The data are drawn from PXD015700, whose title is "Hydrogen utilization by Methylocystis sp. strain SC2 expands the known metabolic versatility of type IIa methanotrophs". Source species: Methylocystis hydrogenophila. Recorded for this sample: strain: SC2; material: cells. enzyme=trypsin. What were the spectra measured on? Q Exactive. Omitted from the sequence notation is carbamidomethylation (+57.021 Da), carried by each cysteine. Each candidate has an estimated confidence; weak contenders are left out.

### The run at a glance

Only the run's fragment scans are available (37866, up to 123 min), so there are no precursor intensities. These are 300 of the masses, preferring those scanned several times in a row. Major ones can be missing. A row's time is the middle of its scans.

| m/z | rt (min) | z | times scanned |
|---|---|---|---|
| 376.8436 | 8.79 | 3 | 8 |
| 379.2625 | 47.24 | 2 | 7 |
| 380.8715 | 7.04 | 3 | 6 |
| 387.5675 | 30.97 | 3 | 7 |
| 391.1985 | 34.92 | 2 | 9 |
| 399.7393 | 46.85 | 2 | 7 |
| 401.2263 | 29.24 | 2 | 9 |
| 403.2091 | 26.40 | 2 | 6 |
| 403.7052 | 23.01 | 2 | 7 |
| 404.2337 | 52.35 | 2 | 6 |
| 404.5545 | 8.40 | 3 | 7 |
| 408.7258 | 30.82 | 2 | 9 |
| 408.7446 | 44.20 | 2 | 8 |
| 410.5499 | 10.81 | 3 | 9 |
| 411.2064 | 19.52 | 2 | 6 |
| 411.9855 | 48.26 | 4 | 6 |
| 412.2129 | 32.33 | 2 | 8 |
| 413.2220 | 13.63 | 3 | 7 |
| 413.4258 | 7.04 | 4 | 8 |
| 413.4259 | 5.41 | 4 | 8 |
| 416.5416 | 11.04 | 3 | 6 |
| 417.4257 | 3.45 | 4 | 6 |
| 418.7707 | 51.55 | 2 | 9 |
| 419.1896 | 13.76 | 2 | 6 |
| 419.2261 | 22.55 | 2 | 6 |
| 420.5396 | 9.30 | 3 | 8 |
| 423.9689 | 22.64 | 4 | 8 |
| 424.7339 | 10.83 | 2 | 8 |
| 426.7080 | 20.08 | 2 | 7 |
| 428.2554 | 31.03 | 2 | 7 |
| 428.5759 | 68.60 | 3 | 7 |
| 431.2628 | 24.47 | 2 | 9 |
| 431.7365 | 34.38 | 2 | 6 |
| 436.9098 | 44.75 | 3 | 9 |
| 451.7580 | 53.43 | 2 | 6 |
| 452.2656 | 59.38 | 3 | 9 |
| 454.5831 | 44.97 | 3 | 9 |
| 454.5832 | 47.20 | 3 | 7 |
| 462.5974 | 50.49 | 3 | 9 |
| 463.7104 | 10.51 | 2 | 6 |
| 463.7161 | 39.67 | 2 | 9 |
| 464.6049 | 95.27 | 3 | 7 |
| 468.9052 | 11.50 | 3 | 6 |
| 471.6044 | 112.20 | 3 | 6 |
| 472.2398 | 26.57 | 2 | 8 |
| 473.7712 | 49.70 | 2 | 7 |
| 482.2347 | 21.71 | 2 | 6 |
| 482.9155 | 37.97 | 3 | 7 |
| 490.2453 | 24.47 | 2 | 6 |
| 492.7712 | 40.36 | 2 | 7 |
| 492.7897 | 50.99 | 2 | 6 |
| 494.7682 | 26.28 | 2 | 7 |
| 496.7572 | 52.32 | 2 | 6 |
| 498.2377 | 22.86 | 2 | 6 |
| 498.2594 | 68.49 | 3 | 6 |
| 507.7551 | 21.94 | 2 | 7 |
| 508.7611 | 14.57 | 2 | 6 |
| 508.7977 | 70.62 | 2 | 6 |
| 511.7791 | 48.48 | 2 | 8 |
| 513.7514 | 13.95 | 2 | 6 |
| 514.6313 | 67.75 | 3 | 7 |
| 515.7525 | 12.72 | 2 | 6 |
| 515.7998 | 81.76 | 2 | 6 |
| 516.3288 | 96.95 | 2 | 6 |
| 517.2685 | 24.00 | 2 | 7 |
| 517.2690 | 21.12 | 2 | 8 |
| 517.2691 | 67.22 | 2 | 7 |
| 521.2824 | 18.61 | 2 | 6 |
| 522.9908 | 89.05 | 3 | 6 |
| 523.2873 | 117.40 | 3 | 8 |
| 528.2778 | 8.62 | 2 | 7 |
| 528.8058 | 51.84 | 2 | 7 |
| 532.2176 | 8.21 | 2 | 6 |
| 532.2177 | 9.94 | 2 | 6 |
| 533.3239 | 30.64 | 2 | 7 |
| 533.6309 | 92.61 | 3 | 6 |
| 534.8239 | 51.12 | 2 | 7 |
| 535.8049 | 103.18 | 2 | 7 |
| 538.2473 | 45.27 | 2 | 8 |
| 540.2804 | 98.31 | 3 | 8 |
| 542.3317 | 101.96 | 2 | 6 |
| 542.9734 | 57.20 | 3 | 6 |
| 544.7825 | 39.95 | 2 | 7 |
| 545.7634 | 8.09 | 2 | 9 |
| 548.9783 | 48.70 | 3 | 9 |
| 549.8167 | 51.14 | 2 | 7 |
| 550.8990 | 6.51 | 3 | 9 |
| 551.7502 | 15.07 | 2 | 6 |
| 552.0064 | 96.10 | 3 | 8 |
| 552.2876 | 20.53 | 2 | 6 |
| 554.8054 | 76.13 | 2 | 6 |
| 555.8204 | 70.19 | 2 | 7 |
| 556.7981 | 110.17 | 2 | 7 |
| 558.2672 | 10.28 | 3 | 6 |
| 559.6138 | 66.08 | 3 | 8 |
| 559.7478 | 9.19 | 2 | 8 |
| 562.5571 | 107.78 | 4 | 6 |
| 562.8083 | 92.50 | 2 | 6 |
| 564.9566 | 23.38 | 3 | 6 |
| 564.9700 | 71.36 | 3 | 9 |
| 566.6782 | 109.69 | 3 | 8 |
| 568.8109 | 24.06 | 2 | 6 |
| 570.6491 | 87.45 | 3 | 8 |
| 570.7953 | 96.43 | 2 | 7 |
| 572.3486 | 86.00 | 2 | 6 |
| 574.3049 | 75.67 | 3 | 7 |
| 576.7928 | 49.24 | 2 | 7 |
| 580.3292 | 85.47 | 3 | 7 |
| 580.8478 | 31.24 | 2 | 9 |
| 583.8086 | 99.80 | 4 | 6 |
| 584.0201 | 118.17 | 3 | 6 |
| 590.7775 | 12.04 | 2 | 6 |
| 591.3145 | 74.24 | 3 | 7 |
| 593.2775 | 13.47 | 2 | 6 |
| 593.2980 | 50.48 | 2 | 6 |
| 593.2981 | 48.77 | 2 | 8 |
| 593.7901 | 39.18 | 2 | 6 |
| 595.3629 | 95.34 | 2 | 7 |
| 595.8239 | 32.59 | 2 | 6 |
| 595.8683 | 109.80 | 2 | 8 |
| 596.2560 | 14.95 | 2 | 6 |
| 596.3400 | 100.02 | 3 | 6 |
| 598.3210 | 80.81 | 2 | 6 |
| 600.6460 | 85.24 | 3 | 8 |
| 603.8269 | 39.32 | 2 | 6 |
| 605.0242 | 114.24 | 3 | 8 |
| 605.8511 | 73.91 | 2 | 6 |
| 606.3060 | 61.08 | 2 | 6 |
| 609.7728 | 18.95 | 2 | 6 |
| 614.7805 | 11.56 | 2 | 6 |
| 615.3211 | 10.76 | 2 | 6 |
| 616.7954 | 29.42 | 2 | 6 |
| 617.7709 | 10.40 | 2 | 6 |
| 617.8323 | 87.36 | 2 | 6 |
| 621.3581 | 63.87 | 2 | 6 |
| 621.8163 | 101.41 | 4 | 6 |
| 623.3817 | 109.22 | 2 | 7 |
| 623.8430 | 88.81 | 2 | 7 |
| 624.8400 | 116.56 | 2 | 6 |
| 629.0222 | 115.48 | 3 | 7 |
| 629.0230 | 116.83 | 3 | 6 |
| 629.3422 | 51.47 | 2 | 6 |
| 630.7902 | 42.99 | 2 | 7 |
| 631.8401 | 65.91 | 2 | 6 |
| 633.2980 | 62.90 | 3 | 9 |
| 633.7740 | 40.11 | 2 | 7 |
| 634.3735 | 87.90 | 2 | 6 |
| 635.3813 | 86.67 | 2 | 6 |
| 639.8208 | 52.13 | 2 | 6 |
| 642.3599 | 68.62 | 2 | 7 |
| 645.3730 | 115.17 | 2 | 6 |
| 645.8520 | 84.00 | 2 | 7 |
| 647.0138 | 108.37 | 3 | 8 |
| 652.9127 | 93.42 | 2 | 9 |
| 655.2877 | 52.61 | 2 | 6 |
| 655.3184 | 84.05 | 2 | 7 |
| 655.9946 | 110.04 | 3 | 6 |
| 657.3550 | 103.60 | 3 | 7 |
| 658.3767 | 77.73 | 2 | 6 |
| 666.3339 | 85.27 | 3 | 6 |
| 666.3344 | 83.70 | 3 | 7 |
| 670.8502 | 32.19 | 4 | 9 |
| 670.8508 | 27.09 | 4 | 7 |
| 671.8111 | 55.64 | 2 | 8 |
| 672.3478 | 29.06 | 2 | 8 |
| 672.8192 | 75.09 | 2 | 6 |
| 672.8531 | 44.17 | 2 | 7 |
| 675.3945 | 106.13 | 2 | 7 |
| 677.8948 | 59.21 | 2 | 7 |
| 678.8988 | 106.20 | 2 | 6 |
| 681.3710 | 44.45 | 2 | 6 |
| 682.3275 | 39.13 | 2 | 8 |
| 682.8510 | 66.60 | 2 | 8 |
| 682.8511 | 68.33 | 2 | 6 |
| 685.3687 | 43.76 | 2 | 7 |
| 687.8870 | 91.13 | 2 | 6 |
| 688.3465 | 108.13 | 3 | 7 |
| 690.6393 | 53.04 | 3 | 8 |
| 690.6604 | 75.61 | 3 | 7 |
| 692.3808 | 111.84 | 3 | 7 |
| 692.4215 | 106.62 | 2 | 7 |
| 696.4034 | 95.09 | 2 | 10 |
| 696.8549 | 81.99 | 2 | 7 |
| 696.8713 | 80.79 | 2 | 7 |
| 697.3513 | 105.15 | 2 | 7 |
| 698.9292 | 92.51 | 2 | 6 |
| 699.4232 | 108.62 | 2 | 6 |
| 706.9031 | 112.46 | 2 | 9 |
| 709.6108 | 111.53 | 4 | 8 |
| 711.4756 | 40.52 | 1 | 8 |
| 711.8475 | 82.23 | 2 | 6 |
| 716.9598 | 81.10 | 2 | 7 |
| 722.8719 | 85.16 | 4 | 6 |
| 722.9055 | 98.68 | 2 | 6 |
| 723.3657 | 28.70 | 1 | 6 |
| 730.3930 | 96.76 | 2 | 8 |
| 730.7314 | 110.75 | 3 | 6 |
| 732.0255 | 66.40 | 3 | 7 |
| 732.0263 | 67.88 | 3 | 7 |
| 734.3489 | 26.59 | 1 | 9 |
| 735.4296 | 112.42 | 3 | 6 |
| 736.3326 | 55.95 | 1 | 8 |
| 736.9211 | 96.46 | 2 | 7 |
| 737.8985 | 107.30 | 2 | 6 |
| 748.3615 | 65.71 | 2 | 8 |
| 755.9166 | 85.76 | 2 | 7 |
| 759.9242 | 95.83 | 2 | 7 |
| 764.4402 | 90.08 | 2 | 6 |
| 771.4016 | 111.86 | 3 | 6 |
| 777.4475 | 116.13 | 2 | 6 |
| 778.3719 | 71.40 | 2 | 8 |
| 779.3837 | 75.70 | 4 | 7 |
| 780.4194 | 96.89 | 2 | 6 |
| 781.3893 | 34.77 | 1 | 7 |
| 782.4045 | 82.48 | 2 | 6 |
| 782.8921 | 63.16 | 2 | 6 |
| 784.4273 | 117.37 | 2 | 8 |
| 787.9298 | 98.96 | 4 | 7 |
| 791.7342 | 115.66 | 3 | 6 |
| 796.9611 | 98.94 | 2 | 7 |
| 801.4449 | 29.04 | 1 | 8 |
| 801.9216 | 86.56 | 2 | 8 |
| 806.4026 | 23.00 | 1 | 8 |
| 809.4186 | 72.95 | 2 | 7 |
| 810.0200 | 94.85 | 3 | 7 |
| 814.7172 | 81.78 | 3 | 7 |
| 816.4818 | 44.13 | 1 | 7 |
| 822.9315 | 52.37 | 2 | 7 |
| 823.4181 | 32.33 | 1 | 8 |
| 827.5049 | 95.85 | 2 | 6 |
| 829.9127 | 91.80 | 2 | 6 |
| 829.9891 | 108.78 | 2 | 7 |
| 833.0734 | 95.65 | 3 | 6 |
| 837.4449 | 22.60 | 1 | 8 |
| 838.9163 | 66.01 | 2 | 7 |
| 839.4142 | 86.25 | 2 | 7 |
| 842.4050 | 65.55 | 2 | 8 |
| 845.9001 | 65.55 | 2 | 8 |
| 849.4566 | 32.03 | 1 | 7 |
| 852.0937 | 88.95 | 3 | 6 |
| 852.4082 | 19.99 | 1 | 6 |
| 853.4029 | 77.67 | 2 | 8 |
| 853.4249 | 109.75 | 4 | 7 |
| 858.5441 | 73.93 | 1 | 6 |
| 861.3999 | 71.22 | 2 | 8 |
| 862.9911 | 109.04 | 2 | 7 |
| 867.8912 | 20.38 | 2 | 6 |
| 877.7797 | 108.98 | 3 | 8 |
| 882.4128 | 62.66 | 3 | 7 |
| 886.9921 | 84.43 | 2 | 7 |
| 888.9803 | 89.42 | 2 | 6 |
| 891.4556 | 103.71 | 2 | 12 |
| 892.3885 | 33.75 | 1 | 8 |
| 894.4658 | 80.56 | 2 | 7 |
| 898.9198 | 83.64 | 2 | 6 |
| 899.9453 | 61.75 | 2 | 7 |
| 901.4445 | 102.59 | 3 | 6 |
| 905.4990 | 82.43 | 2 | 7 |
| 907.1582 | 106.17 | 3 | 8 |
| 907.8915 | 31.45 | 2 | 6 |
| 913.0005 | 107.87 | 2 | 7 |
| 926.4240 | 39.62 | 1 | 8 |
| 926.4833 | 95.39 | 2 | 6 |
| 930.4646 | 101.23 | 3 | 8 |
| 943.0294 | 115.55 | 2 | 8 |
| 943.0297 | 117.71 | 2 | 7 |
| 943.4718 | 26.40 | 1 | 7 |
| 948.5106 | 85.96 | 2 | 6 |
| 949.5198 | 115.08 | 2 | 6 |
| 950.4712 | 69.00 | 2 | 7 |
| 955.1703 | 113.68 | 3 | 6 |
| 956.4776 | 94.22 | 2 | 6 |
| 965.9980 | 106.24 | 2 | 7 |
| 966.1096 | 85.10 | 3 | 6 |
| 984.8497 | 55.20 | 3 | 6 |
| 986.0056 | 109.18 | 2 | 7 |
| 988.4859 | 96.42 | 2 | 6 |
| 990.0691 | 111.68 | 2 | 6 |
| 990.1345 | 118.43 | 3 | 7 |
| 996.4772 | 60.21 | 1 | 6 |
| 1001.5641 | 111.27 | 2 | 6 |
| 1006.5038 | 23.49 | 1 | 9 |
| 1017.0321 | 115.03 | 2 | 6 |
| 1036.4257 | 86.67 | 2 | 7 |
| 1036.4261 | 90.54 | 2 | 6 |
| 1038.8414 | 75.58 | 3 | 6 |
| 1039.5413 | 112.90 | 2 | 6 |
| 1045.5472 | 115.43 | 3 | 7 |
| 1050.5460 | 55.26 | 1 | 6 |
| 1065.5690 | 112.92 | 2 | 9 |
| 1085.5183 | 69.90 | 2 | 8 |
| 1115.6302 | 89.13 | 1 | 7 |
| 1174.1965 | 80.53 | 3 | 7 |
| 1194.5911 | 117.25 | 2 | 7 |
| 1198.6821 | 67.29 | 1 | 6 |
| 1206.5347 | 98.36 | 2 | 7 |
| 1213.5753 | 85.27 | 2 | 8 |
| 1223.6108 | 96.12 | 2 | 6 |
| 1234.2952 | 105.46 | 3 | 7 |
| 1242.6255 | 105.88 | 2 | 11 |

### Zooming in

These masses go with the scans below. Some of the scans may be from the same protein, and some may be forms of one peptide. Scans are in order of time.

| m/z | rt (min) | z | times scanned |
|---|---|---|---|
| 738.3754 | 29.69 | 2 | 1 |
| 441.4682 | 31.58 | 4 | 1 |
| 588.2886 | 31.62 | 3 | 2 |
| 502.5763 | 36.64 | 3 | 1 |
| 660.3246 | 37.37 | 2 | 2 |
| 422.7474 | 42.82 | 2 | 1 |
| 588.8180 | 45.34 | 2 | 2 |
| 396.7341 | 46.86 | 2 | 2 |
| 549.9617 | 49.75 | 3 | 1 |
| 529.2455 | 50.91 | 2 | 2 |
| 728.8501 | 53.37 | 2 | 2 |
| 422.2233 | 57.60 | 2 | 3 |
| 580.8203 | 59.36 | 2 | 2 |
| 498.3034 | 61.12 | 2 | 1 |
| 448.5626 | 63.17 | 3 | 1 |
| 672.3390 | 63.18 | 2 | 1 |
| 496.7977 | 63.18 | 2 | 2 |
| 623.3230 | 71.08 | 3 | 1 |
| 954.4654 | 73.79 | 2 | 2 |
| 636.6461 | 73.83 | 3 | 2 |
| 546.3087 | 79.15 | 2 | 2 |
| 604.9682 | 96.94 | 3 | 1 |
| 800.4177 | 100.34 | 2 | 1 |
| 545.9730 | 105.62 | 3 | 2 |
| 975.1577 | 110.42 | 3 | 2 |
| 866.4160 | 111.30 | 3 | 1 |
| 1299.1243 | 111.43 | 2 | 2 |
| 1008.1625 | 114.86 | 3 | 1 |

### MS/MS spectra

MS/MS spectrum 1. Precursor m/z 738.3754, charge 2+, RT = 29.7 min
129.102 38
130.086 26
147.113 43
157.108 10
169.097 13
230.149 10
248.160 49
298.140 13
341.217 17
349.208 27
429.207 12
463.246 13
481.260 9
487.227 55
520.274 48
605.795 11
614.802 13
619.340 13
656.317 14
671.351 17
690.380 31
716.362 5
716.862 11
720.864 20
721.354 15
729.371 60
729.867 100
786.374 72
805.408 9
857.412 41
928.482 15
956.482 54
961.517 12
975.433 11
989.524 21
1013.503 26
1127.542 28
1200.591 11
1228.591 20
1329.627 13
ID: RNTDALDAVGNTTK
Certainty: 99%
Fragment matches:
- y1+, 147.11
- y2+, 248.16
- y3+, 349.21
- y4+, 463.25
- y5+, 520.27
- y6+, 619.34
- y7+, 690.38
- y8+, 805.41
- y10+, 989.52
- b4+, 487.23
- b6+, 671.35
- b7+, 786.37
- b8+, 857.41
- b8++, 429.21
- b9+, 956.48
- b10+, 1013.50
- b11+, 1127.54
- b12+, 1228.59
- b12++, 614.80
- b13+, 1329.63
- y1-H2O+, 129.10
- y1-NH3+, 130.09
- y2-H2O+, 230.15
- b12-H2O++, 605.80
- b13-H2O++, 656.32
- a9+, 928.48
- a12+, 1200.59
- precursor-H2O++, 729.37
- precursor-NH3++, 729.87

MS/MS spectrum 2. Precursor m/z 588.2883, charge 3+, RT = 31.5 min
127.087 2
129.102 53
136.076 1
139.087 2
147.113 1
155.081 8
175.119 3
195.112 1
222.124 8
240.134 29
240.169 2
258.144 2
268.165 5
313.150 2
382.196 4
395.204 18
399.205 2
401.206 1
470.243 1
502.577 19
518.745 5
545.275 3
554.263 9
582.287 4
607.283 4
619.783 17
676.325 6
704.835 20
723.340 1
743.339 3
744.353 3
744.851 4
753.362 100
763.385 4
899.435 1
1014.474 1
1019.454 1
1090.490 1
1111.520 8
ID: EKPGIMAGTDRPDYGR
Certainty: 99%
Fragment matches:
- y1+, 175.12
- y3+, 395.20
- y5+, 607.28
- y6+, 763.39
- y6++, 382.20
- y9++, 518.75
- y10++, 554.26
- y11++, 619.78
- y12++, 676.33
- y13++, 704.84
- y14++, 753.36
- y14+++, 502.58
- y15+++, 545.28
- b2+, 258.14
- y9-NH3+, 1019.45
- y10-NH3+, 1090.49
- y14-H2O++, 744.35
- y14-NH3++, 744.85
- b2-H2O+, 240.13
- precursor-H2O+++, 582.29
- int. PG-CO, 127.09
- int. PG, 155.08
- int. PGI, 268.17
- int. PGIM, 399.21
- int. PGIMA, 470.24
- imm Y, 136.08

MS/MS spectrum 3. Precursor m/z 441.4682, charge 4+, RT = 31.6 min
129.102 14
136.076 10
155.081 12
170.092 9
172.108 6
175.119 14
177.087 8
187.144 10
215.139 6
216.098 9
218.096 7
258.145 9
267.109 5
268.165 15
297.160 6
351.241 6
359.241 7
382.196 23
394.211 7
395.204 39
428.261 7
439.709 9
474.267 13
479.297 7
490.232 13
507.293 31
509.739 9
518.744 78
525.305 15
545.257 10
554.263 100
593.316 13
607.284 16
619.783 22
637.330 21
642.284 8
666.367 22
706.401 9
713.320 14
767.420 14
The same neutral mass as scan 2, at another charge and at about the same time. Shared peaks include that scan's b2+, y1+, y3+, y5+, y6++, y9++, y10++ and y11++.
ID: EKPGIMAGTDRPDYGR
Certainty: 99%
Fragment matches:
- y1+, 175.12
- y3+, 395.20
- y5+, 607.28
- y6++, 382.20
- y7++, 439.71
- y8++, 490.23
- y9++, 518.74
- y10++, 554.26
- y11++, 619.78
- b2+, 258.15
- b5+, 525.31
- y9-H2O++, 509.74
- y10-H2O++, 545.26
- b4-H2O+, 394.21
- b5-H2O+, 507.29
- int. PG, 155.08
- int. PGI, 268.17
- imm Y, 136.08

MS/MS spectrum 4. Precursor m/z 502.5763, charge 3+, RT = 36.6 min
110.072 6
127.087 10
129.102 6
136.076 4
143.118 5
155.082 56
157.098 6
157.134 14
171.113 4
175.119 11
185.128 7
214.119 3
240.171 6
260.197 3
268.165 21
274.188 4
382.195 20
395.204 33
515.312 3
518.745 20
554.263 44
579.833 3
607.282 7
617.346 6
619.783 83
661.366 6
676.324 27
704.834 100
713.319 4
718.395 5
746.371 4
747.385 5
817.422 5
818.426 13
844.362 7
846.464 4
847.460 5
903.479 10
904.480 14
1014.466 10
Relative to scan 2, the neutral mass is about 257.14 Da lighter. Shared peaks include that scan's y3+, y5+, y6++, y9++, y10++, y11++, y12++ and y13++.
ID: PGIMAGTDRPDYGR
Certainty: 99%
Fragment matches:
- y1+, 175.12
- y3+, 395.20
- y5+, 607.28
- y6++, 382.20
- y9++, 518.75
- y10++, 554.26
- y11++, 619.78
- y12++, 676.32
- y13++, 704.83
- b2+, 155.08
- b3+, 268.17
- a2+, 127.09
- a3+, 240.17
- int. GI-CO, 143.12
- int. GI, 171.11
- imm Y, 136.08

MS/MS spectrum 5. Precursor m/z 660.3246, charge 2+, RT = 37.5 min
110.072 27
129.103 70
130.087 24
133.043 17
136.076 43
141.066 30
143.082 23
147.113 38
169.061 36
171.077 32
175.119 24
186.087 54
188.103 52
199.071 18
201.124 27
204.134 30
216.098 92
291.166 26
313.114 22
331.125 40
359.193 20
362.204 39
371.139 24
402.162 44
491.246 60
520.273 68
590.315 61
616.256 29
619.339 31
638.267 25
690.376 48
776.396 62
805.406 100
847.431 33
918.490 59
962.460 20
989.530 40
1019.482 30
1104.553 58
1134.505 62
Compared with scan 1, this peptide measures about 156.10 Da lighter. The peaks in common include that scan's y1+, y5+, y6+, y7+, y8+ and y10+. Moved by the same mass: that scan's b4+ to 331.13 (b3+ here).
ID: NTDALDAVGNTTK
Certainty: 99%
Fragment matches:
- y1+, 147.11
- y5+, 520.27
- y6+, 619.34
- y7+, 690.38
- y8+, 805.41
- y9+, 918.49
- y10+, 989.53
- y11+, 1104.55
- b2+, 216.10
- b3+, 331.13
- b4+, 402.16
- y1-H2O+, 129.10
- y1-NH3+, 130.09
- b2-NH3+, 199.07
- b3-H2O+, 313.11
- a2+, 188.10

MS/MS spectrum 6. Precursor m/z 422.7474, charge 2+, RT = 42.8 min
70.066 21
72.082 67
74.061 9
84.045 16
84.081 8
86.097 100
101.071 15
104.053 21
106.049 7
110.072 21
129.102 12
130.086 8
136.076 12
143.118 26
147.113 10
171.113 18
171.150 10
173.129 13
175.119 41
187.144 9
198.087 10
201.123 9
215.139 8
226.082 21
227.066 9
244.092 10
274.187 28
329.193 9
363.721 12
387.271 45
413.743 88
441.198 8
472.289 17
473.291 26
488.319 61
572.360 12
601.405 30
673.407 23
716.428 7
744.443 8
ID: QDLTLVR
Certainty: 99%
Fragment matches:
- y1+, 175.12
- y2+, 274.19
- y3+, 387.27
- y4+, 488.32
- y5+, 601.41
- y6+, 716.43
- b2+, 244.09
- b2-H2O+, 226.08
- b2-NH3+, 227.07
- b4-NH3+, 441.20
- a1+, 101.07
- precursor-H2O++, 413.74
- int. LT-CO, 187.14
- int. LT, 215.14
- imm V, 72.08
- imm T, 74.06
- imm Q-NH3, 84.05
- imm L/I, 86.10

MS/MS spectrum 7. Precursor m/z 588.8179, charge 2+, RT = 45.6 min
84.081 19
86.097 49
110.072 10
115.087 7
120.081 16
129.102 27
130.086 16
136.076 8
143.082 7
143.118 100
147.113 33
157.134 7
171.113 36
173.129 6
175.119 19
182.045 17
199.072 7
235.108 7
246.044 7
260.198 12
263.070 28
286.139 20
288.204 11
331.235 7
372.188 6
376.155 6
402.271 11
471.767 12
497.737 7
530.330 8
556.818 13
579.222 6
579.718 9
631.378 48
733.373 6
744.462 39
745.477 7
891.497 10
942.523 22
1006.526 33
ID: AVDM[Oxidation]LTQAAIK
Certainty: 99%
Fragment matches:
- y1+, 147.11
- y2+, 260.20
- y3+, 331.24
- y4+, 402.27
- y5+, 530.33
- y6+, 631.38
- y7+, 744.46
- y8+, 891.50
- y9+, 1006.53
- b2+, 171.11
- b3+, 286.14
- y1-H2O+, 129.10
- y1-NH3+, 130.09
- y9-CH4SO+, 942.52
- a2+, 143.12
- precursor-CH4SO++, 556.82
- int. AA-CO, 115.09
- int. AA, 143.08
- int. DM[Oxidation], 263.07
- int. TQAA, 372.19
- int. DM[Oxidation]L, 376.16
- imm K-NH3, 84.08
- imm L/I, 86.10

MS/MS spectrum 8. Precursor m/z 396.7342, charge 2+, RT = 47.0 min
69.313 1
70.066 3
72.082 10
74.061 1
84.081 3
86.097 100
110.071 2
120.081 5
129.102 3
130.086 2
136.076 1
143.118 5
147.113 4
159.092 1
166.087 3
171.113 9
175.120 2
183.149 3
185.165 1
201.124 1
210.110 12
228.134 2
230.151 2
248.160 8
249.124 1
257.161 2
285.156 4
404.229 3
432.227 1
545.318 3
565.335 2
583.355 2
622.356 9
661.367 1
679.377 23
ID: LGGGIFTK
Certainty: 99%
Fragment matches:
- y1+, 147.11
- y2+, 248.16
- y5+, 565.34
- y6+, 622.36
- y7+, 679.38
- b2+, 171.11
- b3+, 228.13
- b4+, 285.16
- y1-H2O+, 129.10
- y1-NH3+, 130.09
- y2-H2O+, 230.15
- y7-H2O+, 661.37
- a2+, 143.12
- a4+, 257.16
- int. FT, 249.12
- imm T, 74.06
- imm K-NH3, 84.08
- imm L/I, 86.10
- imm F, 120.08

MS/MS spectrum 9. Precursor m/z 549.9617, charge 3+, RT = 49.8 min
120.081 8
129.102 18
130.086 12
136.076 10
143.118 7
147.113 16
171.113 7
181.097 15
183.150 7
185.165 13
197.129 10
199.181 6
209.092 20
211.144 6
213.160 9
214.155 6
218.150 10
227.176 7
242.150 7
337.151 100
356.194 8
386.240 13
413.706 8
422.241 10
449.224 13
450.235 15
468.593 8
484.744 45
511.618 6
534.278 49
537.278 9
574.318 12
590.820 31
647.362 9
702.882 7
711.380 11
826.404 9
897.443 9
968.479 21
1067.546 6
ID: EPQLLVAADH[Oxidation]ATPAAK
Certainty: 25%
Other contenders: EPQLLVAADHATP[Oxidation]AAK, probability 15%; anything else, probability 60%
The site of the modification is ambiguous.
Fragment matches under the best match:
- y1+, 147.11
- y2+, 218.15
- y4+, 386.24
- y7+, 711.38
- y7++, 356.19
- y8+, 826.40
- y8++, 413.71
- y9+, 897.44
- y9++, 449.22
- y10+, 968.48
- y10++, 484.74
- y11+, 1067.55
- y11++, 534.28
- y12++, 590.82
- y13++, 647.36
- y1-H2O+, 129.10
- y1-NH3+, 130.09
- y14-NH3++, 702.88
- b2-H2O+, 209.09
- b3-H2O+, 337.15
- b4-H2O+, 450.24
- int. VA-CO, 143.12
- int. VA, 171.11
- int. LV-CO, 185.17
- int. LL-CO, 199.18
- int. LV, 213.16
- int. QL-CO, 214.16
- int. LL, 227.18
- int. QL, 242.15

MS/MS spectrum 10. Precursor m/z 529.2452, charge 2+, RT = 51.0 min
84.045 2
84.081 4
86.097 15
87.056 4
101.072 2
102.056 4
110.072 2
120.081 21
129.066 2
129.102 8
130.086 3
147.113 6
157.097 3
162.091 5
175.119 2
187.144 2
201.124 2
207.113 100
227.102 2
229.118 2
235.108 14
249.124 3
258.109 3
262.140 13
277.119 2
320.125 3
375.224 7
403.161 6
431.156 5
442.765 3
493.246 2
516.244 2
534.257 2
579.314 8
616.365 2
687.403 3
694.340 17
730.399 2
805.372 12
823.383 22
ID: SFEDGFIDK
Certainty: 99%
Fragment matches:
- y1+, 147.11
- y2+, 262.14
- y3+, 375.22
- y5+, 579.31
- y6+, 694.34
- y7+, 823.38
- b2+, 235.11
- y1-H2O+, 129.10
- y1-NH3+, 130.09
- y7-H2O+, 805.37
- a2+, 207.11
- int. ID-CO, 201.12
- int. ID, 229.12
- int. FE-CO, 249.12
- int. FE, 277.12
- int. DGF, 320.13
- imm E-H2O, 84.05
- imm K-NH3, 84.08
- imm L/I, 86.10
- imm E, 102.06
- imm F, 120.08

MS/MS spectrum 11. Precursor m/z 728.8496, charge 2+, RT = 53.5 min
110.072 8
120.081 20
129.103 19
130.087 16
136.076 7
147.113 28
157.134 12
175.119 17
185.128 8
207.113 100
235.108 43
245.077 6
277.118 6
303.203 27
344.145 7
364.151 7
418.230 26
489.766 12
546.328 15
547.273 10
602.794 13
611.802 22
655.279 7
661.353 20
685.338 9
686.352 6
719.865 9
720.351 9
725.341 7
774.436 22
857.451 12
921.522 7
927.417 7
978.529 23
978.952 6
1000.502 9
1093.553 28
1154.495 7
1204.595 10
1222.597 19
Relative to scan 10, the neutral mass is about 399.21 Da heavier. Recurring here: that scan's b2+ and y1+. Moved by the same mass: scan 10's y2+ to 661.35 (y6+ here), y3+ to 774.44 (y7+ here), y5+ to 978.53 (y9+ here), y6+ to 1093.55 (y10+ here), y7+ to 1222.60 (y11+ here).
ID: SFEDGFIDKDGVK
Certainty: 99%
Fragment matches:
- y1+, 147.11
- y3+, 303.20
- y4+, 418.23
- y5+, 546.33
- y6+, 661.35
- y7+, 774.44
- y9+, 978.53
- y9++, 489.77
- y10+, 1093.55
- y11+, 1222.60
- y11++, 611.80
- y12++, 685.34
- b2+, 235.11
- b3+, 364.15
- b10+, 1154.50
- y1-H2O+, 129.10
- y1-NH3+, 130.09
- y11-H2O+, 1204.60
- y11-H2O++, 602.79
- a2+, 207.11
- int. ED, 245.08
- int. FE, 277.12
- imm F, 120.08

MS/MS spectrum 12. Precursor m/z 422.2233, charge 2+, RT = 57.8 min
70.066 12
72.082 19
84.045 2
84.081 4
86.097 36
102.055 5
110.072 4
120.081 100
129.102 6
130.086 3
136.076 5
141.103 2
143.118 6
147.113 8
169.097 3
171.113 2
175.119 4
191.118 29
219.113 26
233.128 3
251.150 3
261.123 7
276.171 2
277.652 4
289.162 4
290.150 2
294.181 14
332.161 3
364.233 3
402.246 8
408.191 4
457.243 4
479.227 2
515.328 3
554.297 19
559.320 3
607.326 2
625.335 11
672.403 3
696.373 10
ID: FAAPYFK
Certainty: 99%
Fragment matches:
- y1+, 147.11
- y2+, 294.18
- y3+, 457.24
- y4+, 554.30
- y4++, 277.65
- y5+, 625.34
- y6+, 696.37
- b2+, 219.11
- b3+, 290.15
- y1-H2O+, 129.10
- y1-NH3+, 130.09
- y2-H2O+, 276.17
- a2+, 191.12
- int. AP-CO, 141.10
- int. AP, 169.10
- int. PY-CO, 233.13
- int. PY, 261.12
- int. APY, 332.16
- int. PYF, 408.19
- int. APYF, 479.23
- imm P, 70.07
- imm K-NH3, 84.08
- imm F, 120.08
- imm Y, 136.08

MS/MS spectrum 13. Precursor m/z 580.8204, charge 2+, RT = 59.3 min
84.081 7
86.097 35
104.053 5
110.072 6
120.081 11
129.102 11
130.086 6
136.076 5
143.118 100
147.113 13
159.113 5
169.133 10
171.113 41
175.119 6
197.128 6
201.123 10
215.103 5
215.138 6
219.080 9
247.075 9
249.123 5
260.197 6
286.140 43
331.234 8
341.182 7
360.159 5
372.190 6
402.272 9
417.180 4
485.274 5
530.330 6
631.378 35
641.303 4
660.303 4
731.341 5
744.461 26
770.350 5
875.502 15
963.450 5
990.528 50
Relative to scan 7, this peptide measures about 16.00 Da lighter. Shared peaks include scan 7's b3+, y1+, y2+, y3+, y4+, y5+, y6+ and y7+. Moved by the same mass: that scan's y8+ to 875.50, y9+ to 990.53.
ID: AVDMLTQAAIK
Certainty: 99%
Fragment matches:
- y1+, 147.11
- y2+, 260.20
- y3+, 331.23
- y4+, 402.27
- y5+, 530.33
- y6+, 631.38
- y7+, 744.46
- y8+, 875.50
- y9+, 990.53
- b2+, 171.11
- b3+, 286.14
- b4+, 417.18
- y1-H2O+, 129.10
- y1-NH3+, 130.09
- a2+, 143.12
- int. LT-H2O, 197.13
- int. VD, 215.10
- int. LT, 215.14
- int. DM-CO, 219.08
- int. DM, 247.08
- int. DML, 360.16
- int. TQAA, 372.19
- imm K-NH3, 84.08
- imm L/I, 86.10
- imm M, 104.05

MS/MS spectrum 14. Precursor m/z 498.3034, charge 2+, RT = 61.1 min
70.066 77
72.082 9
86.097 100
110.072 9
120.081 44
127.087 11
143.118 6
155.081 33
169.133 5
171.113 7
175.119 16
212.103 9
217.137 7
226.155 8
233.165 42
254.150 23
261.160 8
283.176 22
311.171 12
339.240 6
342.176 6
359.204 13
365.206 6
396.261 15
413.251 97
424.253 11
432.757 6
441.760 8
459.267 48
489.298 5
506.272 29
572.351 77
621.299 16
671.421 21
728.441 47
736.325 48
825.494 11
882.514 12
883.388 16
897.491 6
ID: LGPGVIGNLR
Certainty: 99%
Fragment matches:
- y1+, 175.12
- y4+, 459.27
- y5+, 572.35
- y6+, 671.42
- y7+, 728.44
- y8+, 825.49
- y8++, 413.25
- y9+, 882.51
- y9++, 441.76
- b2+, 171.11
- b5+, 424.25
- a2+, 143.12
- a5+, 396.26
- precursor-H2O++, 489.30
- int. GP-CO, 127.09
- int. GP, 155.08
- int. GPG, 212.10
- int. PGV, 254.15
- int. GPGV, 311.17
- imm P, 70.07
- imm V, 72.08
- imm L/I, 86.10

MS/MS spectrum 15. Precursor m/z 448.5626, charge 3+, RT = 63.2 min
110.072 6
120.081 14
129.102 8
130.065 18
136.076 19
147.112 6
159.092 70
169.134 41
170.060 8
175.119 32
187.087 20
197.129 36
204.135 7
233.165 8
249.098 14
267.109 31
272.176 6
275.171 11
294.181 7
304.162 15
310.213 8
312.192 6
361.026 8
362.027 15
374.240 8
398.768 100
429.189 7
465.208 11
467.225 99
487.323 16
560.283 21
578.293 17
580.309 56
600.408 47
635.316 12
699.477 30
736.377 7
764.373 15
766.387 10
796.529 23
ID: EHPTLWIYER
Certainty: 99%
Fragment matches:
- y1+, 175.12
- y2+, 304.16
- y3+, 467.23
- y4+, 580.31
- y5+, 766.39
- b2+, 267.11
- b4+, 465.21
- b5+, 578.29
- b6+, 764.37
- b2-H2O+, 249.10
- b5-H2O+, 560.28
- a6+, 736.38
- int. PTL-H2O, 294.18
- int. PTL, 312.19
- imm H, 110.07
- imm Y, 136.08
- imm W, 159.09
Looks chimeric with: VPVLLVAGK, 2+, precursor 448.30. Ions: y1+ 147.11, b2+ 197.13, y2+ 204.14, y3+ 275.17, y4+ 374.24, y5+ 487.32, y6+ 600.41, y7+ 699.48, y8+ 796.53

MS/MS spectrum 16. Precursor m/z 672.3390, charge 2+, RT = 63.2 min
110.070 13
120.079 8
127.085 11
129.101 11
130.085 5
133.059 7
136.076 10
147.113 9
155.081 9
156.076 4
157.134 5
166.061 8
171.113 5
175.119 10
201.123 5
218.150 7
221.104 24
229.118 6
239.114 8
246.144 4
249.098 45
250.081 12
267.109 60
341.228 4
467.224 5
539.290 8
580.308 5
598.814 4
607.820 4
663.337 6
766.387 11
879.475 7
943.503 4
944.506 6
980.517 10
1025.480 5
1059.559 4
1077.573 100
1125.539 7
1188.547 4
The same neutral mass as scan 15, in a different charge state and at about the same time. The peaks in common include scan 15's b2+, y1+, y3+, y4+ and y5+.
ID: EHPTLWIYER
Certainty: 99%
Fragment matches:
- y1+, 175.12
- y3+, 467.22
- y4+, 580.31
- y5+, 766.39
- y6+, 879.48
- y7+, 980.52
- y8+, 1077.57
- y8++, 539.29
- y9++, 607.82
- b2+, 267.11
- y8-H2O+, 1059.56
- y9-H2O++, 598.81
- b2-H2O+, 249.10
- a2+, 239.11
- precursor-H2O++, 663.34
- imm H, 110.07
- imm Y, 136.08

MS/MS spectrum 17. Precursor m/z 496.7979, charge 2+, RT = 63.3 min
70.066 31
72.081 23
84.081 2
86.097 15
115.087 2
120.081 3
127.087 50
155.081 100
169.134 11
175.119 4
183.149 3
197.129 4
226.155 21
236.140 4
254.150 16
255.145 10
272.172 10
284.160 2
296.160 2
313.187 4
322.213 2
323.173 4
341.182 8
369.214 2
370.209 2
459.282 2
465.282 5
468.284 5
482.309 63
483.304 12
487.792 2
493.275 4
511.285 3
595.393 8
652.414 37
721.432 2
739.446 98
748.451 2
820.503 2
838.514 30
ID: GPVSGLPLPR
Certainty: 99%
Fragment matches:
- y1+, 175.12
- y2+, 272.17
- y4+, 482.31
- y5+, 595.39
- y6+, 652.41
- y7+, 739.45
- y8+, 838.51
- y9++, 468.28
- b2+, 155.08
- b3+, 254.15
- b4+, 341.18
- b6+, 511.29
- y2-NH3+, 255.15
- y4-NH3+, 465.28
- y8-H2O+, 820.50
- y9-H2O++, 459.28
- b3-H2O+, 236.14
- b4-H2O+, 323.17
- b6-H2O+, 493.28
- a2+, 127.09
- a3+, 226.16
- a4+, 313.19
- precursor-H2O++, 487.79
- int. PV-CO, 169.13
- int. PV, 197.13
- int. PVS, 284.16
- imm P, 70.07
- imm V, 72.08
- imm L/I, 86.10

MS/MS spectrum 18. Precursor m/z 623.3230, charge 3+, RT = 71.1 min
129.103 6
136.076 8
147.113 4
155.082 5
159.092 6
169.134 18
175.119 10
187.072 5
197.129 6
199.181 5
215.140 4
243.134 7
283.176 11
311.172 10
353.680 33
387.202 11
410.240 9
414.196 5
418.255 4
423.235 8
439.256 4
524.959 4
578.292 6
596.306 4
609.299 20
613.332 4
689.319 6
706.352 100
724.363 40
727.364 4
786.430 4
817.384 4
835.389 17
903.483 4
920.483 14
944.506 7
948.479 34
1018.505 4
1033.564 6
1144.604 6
ID: GPGVVGEQPVLEPGETFR
Certainty: 99%
Fragment matches:
- y1+, 175.12
- y3+, 423.24
- y5+, 609.30
- y6+, 706.35
- y6++, 353.68
- y7+, 835.39
- y8+, 948.48
- y10+, 1144.60
- b2+, 155.08
- b4+, 311.17
- b5+, 410.24
- b7+, 596.31
- b8+, 724.36
- b10+, 920.48
- b11+, 1033.56
- y6-NH3+, 689.32
- y7-H2O+, 817.38
- b7-H2O+, 578.29
- a4+, 283.18
- int. PV-CO, 169.13
- int. GE, 187.07
- int. PV, 197.13
- int. LE-CO, 215.14
- int. LE, 243.13
- int. VGEQ, 414.20
- int. PVLE, 439.26

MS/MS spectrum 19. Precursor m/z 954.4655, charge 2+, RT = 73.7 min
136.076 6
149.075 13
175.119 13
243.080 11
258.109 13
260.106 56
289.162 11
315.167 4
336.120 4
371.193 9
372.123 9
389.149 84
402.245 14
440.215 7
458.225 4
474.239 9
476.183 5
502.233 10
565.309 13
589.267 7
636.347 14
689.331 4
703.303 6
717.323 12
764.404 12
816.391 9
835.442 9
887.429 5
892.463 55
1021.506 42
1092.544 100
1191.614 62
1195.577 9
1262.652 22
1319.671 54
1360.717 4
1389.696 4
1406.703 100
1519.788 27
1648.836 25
ID: MQEISGAVAEGAQAYLNR
Certainty: 99%
Fragment matches:
- y1+, 175.12
- y2+, 289.16
- y3+, 402.25
- y4+, 565.31
- y5+, 636.35
- y6+, 764.40
- y7+, 835.44
- y8+, 892.46
- y9+, 1021.51
- y10+, 1092.54
- y11+, 1191.61
- y12+, 1262.65
- y13+, 1319.67
- y14+, 1406.70
- y15+, 1519.79
- y16+, 1648.84
- b2+, 260.11
- b3+, 389.15
- b4+, 502.23
- b5+, 589.27
- b7+, 717.32
- b8+, 816.39
- b9+, 887.43
- b2-NH3+, 243.08
- b3-NH3+, 372.12
- a4+, 474.24
- a7+, 689.33
- int. QE, 258.11
- int. SGAV, 315.17
- int. QEI, 371.19
- int. QEIS, 458.23
- imm Y, 136.08

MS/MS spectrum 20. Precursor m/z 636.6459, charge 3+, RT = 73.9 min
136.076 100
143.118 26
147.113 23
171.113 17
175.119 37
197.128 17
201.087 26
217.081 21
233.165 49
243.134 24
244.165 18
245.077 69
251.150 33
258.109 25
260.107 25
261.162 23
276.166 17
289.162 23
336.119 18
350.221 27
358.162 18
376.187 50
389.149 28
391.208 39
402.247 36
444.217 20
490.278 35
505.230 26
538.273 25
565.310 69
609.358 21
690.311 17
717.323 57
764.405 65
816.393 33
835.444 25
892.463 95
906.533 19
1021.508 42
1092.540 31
Same neutral mass as scan 19, in a different charge state and at about the same time. The peaks in common include scan 19's y2+, y3+, y4+, y6+, y7+, y8+, y9+ and y10+.
ID: MQEISGAVAEGAQAYLNR
Certainty: 99%
Fragment matches:
- y1+, 175.12
- y2+, 289.16
- y3+, 402.25
- y4+, 565.31
- y6+, 764.41
- y7+, 835.44
- y8+, 892.46
- y9+, 1021.51
- y10+, 1092.54
- b2+, 260.11
- b3+, 389.15
- b7+, 717.32
- b8+, 816.39
- int. AV-CO, 143.12
- int. AV, 171.11
- int. AE, 201.09
- int. EI, 243.13
- int. QE, 258.11
- imm Y, 136.08

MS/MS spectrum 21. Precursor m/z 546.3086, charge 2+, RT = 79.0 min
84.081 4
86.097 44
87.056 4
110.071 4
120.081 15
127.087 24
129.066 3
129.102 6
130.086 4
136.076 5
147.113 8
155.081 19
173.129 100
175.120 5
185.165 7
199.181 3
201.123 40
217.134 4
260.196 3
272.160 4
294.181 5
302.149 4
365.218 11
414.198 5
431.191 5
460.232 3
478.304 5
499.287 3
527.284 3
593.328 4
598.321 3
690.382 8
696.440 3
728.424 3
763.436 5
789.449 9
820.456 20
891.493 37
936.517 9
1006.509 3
ID: SLAGGLDIAFK
Certainty: 99%
Fragment matches:
- y1+, 147.11
- y2+, 294.18
- y3+, 365.22
- y4+, 478.30
- y5+, 593.33
- y7+, 763.44
- y8+, 820.46
- y9+, 891.49
- b2+, 201.12
- b3+, 272.16
- b6+, 499.29
- y1-H2O+, 129.10
- y1-NH3+, 130.09
- a2+, 173.13
- int. AG, 129.07
- imm K-NH3, 84.08
- imm L/I, 86.10
- imm F, 120.08

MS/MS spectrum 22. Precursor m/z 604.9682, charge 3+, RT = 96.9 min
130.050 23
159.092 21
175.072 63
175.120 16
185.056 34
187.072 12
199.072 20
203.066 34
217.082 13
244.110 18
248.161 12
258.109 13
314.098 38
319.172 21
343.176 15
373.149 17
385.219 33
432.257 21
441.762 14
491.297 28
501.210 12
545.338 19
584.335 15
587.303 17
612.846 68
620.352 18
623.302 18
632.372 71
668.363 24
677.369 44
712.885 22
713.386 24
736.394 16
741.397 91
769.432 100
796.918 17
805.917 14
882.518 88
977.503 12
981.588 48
ID: DSEGAEGWVLHSLLSGR
Certainty: 99%
Fragment matches:
- y1+, 175.12
- y3+, 319.17
- y4+, 432.26
- y5+, 545.34
- y6+, 632.37
- y7+, 769.43
- y7++, 385.22
- y8+, 882.52
- y8++, 441.76
- y9+, 981.59
- y9++, 491.30
- y10++, 584.34
- y11++, 612.85
- y12++, 677.37
- y13++, 712.89
- y14++, 741.40
- y15++, 805.92
- b2+, 203.07
- y12-H2O++, 668.36
- y15-H2O++, 796.92
- b2-H2O+, 185.06
- b3-H2O+, 314.10
- a2+, 175.07
- int. EG, 187.07
- int. SE-H2O, 199.07
- int. SE, 217.08
- int. GW, 244.11
- int. EGA, 258.11
- int. GWV, 343.18
- int. EGW, 373.15
- imm W, 159.09
- y13++ M+1, 713.39

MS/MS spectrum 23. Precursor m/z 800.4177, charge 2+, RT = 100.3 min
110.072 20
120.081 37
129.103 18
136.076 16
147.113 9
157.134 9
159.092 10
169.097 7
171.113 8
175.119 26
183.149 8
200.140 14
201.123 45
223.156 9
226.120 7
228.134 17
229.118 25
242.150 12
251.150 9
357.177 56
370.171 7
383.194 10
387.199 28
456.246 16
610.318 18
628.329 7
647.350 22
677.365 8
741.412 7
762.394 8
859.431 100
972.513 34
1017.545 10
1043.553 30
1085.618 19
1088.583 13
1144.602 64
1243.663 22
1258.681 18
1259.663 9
ID: DIQVTALPDFLPDR
Certainty: 90%
Fragment matches:
- y1+, 175.12
- y3+, 387.20
- y5+, 647.35
- y7+, 859.43
- y8+, 972.51
- y9+, 1043.55
- y10+, 1144.60
- y11+, 1243.66
- b2+, 229.12
- b3+, 357.18
- b4+, 456.25
- b6+, 628.33
- b7+, 741.41
- y3-NH3+, 370.17
- y12-H2O++, 677.37
- b6-H2O+, 610.32
- a2+, 201.12
- int. QV-CO, 200.14
- int. QV, 228.13
- int. IQ, 242.15
- imm F, 120.08

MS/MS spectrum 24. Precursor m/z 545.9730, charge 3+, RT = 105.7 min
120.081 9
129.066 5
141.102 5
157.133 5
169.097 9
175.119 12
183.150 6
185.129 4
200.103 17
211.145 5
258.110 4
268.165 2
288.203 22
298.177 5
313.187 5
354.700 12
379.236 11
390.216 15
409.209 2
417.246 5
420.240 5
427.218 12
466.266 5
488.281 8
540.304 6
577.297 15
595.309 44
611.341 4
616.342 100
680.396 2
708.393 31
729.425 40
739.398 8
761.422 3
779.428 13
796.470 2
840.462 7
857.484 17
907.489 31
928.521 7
ID: PAPLSEIAQIAGAEIR
Certainty: 99%
Fragment matches:
- y1+, 175.12
- y2+, 288.20
- y3+, 417.25
- y4+, 488.28
- y6+, 616.34
- y7+, 729.43
- y8+, 857.48
- y9+, 928.52
- b2+, 169.10
- b4+, 379.24
- b5+, 466.27
- b6+, 595.31
- b7+, 708.39
- b8+, 779.43
- b9+, 907.49
- y8-NH3+, 840.46
- y8-H2O++, 420.24
- b6-H2O+, 577.30
- b8-H2O+, 761.42
- a2+, 141.10
- a7+, 680.40
- precursor-NH3+++, 540.30
- int. AG, 129.07
- int. IA-CO, 157.13
- int. PL-CO, 183.15
- int. IA, 185.13
- int. AQ, 200.10
- int. PL, 211.15
- int. GAE, 258.11
- int. PLS, 298.18
- int. IAQ, 313.19
- int. PLSE, 427.22
- int. PLSEIA, 611.34

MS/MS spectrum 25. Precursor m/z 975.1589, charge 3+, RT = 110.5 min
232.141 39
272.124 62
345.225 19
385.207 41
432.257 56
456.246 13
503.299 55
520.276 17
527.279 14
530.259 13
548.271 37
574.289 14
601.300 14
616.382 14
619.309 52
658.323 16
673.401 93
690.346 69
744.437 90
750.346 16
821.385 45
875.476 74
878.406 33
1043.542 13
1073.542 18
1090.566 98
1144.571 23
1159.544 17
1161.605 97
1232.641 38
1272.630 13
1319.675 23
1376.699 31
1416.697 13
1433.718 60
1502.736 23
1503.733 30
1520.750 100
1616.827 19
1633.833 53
ID: not identified

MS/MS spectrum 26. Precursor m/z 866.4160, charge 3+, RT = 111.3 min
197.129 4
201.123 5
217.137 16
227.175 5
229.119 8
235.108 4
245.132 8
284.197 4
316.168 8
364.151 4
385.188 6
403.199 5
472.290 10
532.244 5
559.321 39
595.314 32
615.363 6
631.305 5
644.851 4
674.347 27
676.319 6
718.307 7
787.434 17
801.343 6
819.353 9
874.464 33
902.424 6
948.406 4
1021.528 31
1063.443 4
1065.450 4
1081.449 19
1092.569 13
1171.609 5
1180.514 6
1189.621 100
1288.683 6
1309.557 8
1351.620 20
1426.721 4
ID: MITDAGETFDVEVPAFSLDSPLSR
Certainty: 99%
Fragment matches:
- y4+, 472.29
- y5+, 559.32
- y6+, 674.35
- y7+, 787.43
- y8+, 874.46
- y9+, 1021.53
- y10+, 1092.57
- y11+, 1189.62
- y11++, 595.31
- y12+, 1288.68
- y12++, 644.85
- b2+, 245.13
- b5+, 532.24
- b7+, 718.31
- b8+, 819.35
- b10+, 1081.45
- b11+, 1180.51
- b12+, 1309.56
- y11-H2O+, 1171.61
- b8-H2O+, 801.34
- b9-H2O+, 948.41
- b10-H2O+, 1063.44
- a2+, 217.14
- int. VP, 197.13
- int. SL, 201.12
- int. VE, 229.12
- int. FS, 235.11
- int. PAF, 316.17
- int. TFD, 364.15
- int. PAFS, 403.20
- int. PAFSLD, 631.31

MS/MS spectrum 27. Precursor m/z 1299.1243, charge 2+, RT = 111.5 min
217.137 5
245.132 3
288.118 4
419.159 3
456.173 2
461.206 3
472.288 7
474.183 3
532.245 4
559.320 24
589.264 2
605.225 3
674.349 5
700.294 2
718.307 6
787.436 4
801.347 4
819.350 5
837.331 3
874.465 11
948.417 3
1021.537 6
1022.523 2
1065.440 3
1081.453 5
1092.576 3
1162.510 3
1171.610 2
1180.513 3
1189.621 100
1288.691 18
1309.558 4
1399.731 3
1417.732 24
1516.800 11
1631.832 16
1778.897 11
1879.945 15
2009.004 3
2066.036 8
The same neutral mass as scan 26, in a different charge state and at about the same time. Recurring here: scan 26's y5+, y6+, y7+, y8+, y9+, y10+, y11+ and y12+.
ID: MITDAGETFDVEVPAFSLDSPLSR
Certainty: 99%
Fragment matches:
- y4+, 472.29
- y5+, 559.32
- y6+, 674.35
- y7+, 787.44
- y8+, 874.47
- y9+, 1021.54
- y10+, 1092.58
- y11+, 1189.62
- y12+, 1288.69
- y13+, 1417.73
- y14+, 1516.80
- y15+, 1631.83
- y16+, 1778.90
- y17+, 1879.95
- y18+, 2009.00
- b2+, 245.13
- b4+, 461.21
- b5+, 532.25
- b6+, 589.26
- b7+, 718.31
- b8+, 819.35
- b10+, 1081.45
- b11+, 1180.51
- b12+, 1309.56
- y11-H2O+, 1171.61
- y13-H2O+, 1399.73
- b7-H2O+, 700.29
- b8-H2O+, 801.35
- b9-H2O+, 948.42
- b11-H2O+, 1162.51
- a2+, 217.14
- int. TDA, 288.12

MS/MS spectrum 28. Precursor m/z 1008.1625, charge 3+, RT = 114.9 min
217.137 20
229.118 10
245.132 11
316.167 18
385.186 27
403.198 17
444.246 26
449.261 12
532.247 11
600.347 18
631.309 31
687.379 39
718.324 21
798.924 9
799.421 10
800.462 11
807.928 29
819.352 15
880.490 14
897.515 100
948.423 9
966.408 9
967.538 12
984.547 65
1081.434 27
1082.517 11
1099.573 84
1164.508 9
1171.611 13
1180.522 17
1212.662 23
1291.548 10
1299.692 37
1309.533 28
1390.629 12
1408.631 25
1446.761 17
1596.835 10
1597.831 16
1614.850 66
Compared with scan 27, this peptide measures about 425.23 Da heavier. Shared peaks include scan 27's b2+, b5+, b8+ and b11+. Moved by the same mass: scan 27's y4+ to 897.52 (y8+ here), y5+ to 984.55 (y9+ here), y6+ to 1099.57 (y10+ here), y7+ to 1212.66 (y11+ here), y8+ to 1299.69 (y12+ here).
ID: MITDAGETFDVEVPAFSLDSPLSRPTLN
Certainty: 99%
Fragment matches:
- y4+, 444.25
- y5+, 600.35
- y6+, 687.38
- y7+, 800.46
- y8+, 897.52
- y8++, 449.26
- y9+, 984.55
- y10+, 1099.57
- y11+, 1212.66
- y12+, 1299.69
- y13+, 1446.76
- y15+, 1614.85
- y15++, 807.93
- b2+, 245.13
- b5+, 532.25
- b8+, 819.35
- b11+, 1180.52
- b13+, 1408.63
- y2-NH3+, 229.12
- y8-NH3+, 880.49
- y15-H2O+, 1596.84
- y15-NH3+, 1597.83
- y15-H2O++, 798.92
- y15-NH3++, 799.42
- b9-H2O+, 948.42
- b12-H2O+, 1291.55
- b13-H2O+, 1390.63
- a2+, 217.14
- int. PAF, 316.17
- int. PAFS, 403.20
- int. PAFSLD, 631.31

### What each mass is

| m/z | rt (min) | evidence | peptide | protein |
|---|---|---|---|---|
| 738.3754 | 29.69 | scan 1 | RNTDALDAVGNTTK | hppA |
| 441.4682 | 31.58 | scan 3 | EKPGIMAGTDRPDYGR | hppA |
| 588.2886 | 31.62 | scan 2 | EKPGIMAGTDRPDYGR | hppA |
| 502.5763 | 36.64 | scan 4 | PGIMAGTDRPDYGR | hppA |
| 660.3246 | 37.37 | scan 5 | NTDALDAVGNTTK | hppA |
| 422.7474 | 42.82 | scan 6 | QDLTLVR | rplU |
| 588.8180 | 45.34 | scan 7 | AVDM[Oxidation]LTQAAIK | hppA |
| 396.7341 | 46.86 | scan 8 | LGGGIFTK | hppA |
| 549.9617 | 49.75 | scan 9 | EPQLLVAADH[Oxidation]ATPAAK (only a guess) | SH3 domain-containing protein (A0ABX6EHV5), if the peptide is right |
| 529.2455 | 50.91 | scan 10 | SFEDGFIDK | hppA |
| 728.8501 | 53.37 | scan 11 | SFEDGFIDKDGVK | hppA |
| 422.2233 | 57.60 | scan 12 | FAAPYFK | a variant or close relative of hppA |
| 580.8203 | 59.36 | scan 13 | AVDMLTQAAIK | hppA |
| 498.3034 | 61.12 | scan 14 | LGPGVIGNLR | SH3 domain-containing protein (A0ABX6EHV5) |
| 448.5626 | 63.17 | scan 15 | EHPTLWIYER | SH3 domain-containing protein (A0ABX6EHV5) |
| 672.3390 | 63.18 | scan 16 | EHPTLWIYER | SH3 domain-containing protein (A0ABX6EHV5) |
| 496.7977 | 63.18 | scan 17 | GPVSGLPLPR | SH3 domain-containing protein (A0ABX6EHV5) |
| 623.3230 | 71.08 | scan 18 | GPGVVGEQPVLEPGETFR | apaG |
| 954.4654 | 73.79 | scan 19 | MQEISGAVAEGAQAYLNR | hppA |
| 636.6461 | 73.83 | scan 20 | MQEISGAVAEGAQAYLNR | hppA |
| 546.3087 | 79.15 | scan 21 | SLAGGLDIAFK | hppA |
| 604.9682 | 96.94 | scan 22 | DSEGAEGWVLHSLLSGR | SH3 domain-containing protein (A0ABX6EHV5) |
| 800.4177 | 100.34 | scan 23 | DIQVTALPDFLPDR | apaG |
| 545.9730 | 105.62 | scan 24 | PAPLSEIAQIAGAEIR | lpxD |
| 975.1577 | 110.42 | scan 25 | unlabelled | - |
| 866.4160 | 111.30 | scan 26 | MITDAGETFDVEVPAFSLDSPLSR | apaG |
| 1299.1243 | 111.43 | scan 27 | MITDAGETFDVEVPAFSLDSPLSR | apaG |
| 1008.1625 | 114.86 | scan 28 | MITDAGETFDVEVPAFSLDSPLSRPTLN | apaG |

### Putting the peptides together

- Scans 1, 2, 3, 4, 5, 7, 8, 10, 11, 12, 13, 19, 20 and 21: 11 peptides of K(+)-insensitive pyrophosphate-energized proton pump (hppA, A0ABX6EN50, Methylocystis rosea) or of its close relatives.
- Scans 14, 15, 16, 17 and 22: 4 peptides of SH3 domain-containing protein (F7D13_10085, A0ABX6EHV5, Methylocystis rosea). These scans cover residues 63-72, 90-99, 118-134 and 161-170 of its 203 residues. Scan 9 may belong here too.
- Scans 18, 23, 26, 27 and 28: 4 peptides of Protein ApaG (apaG, A0ABX6ED09, Methylocystis rosea). These scans cover residues 8-21, 66-83 and 103-130 of its 130 residues.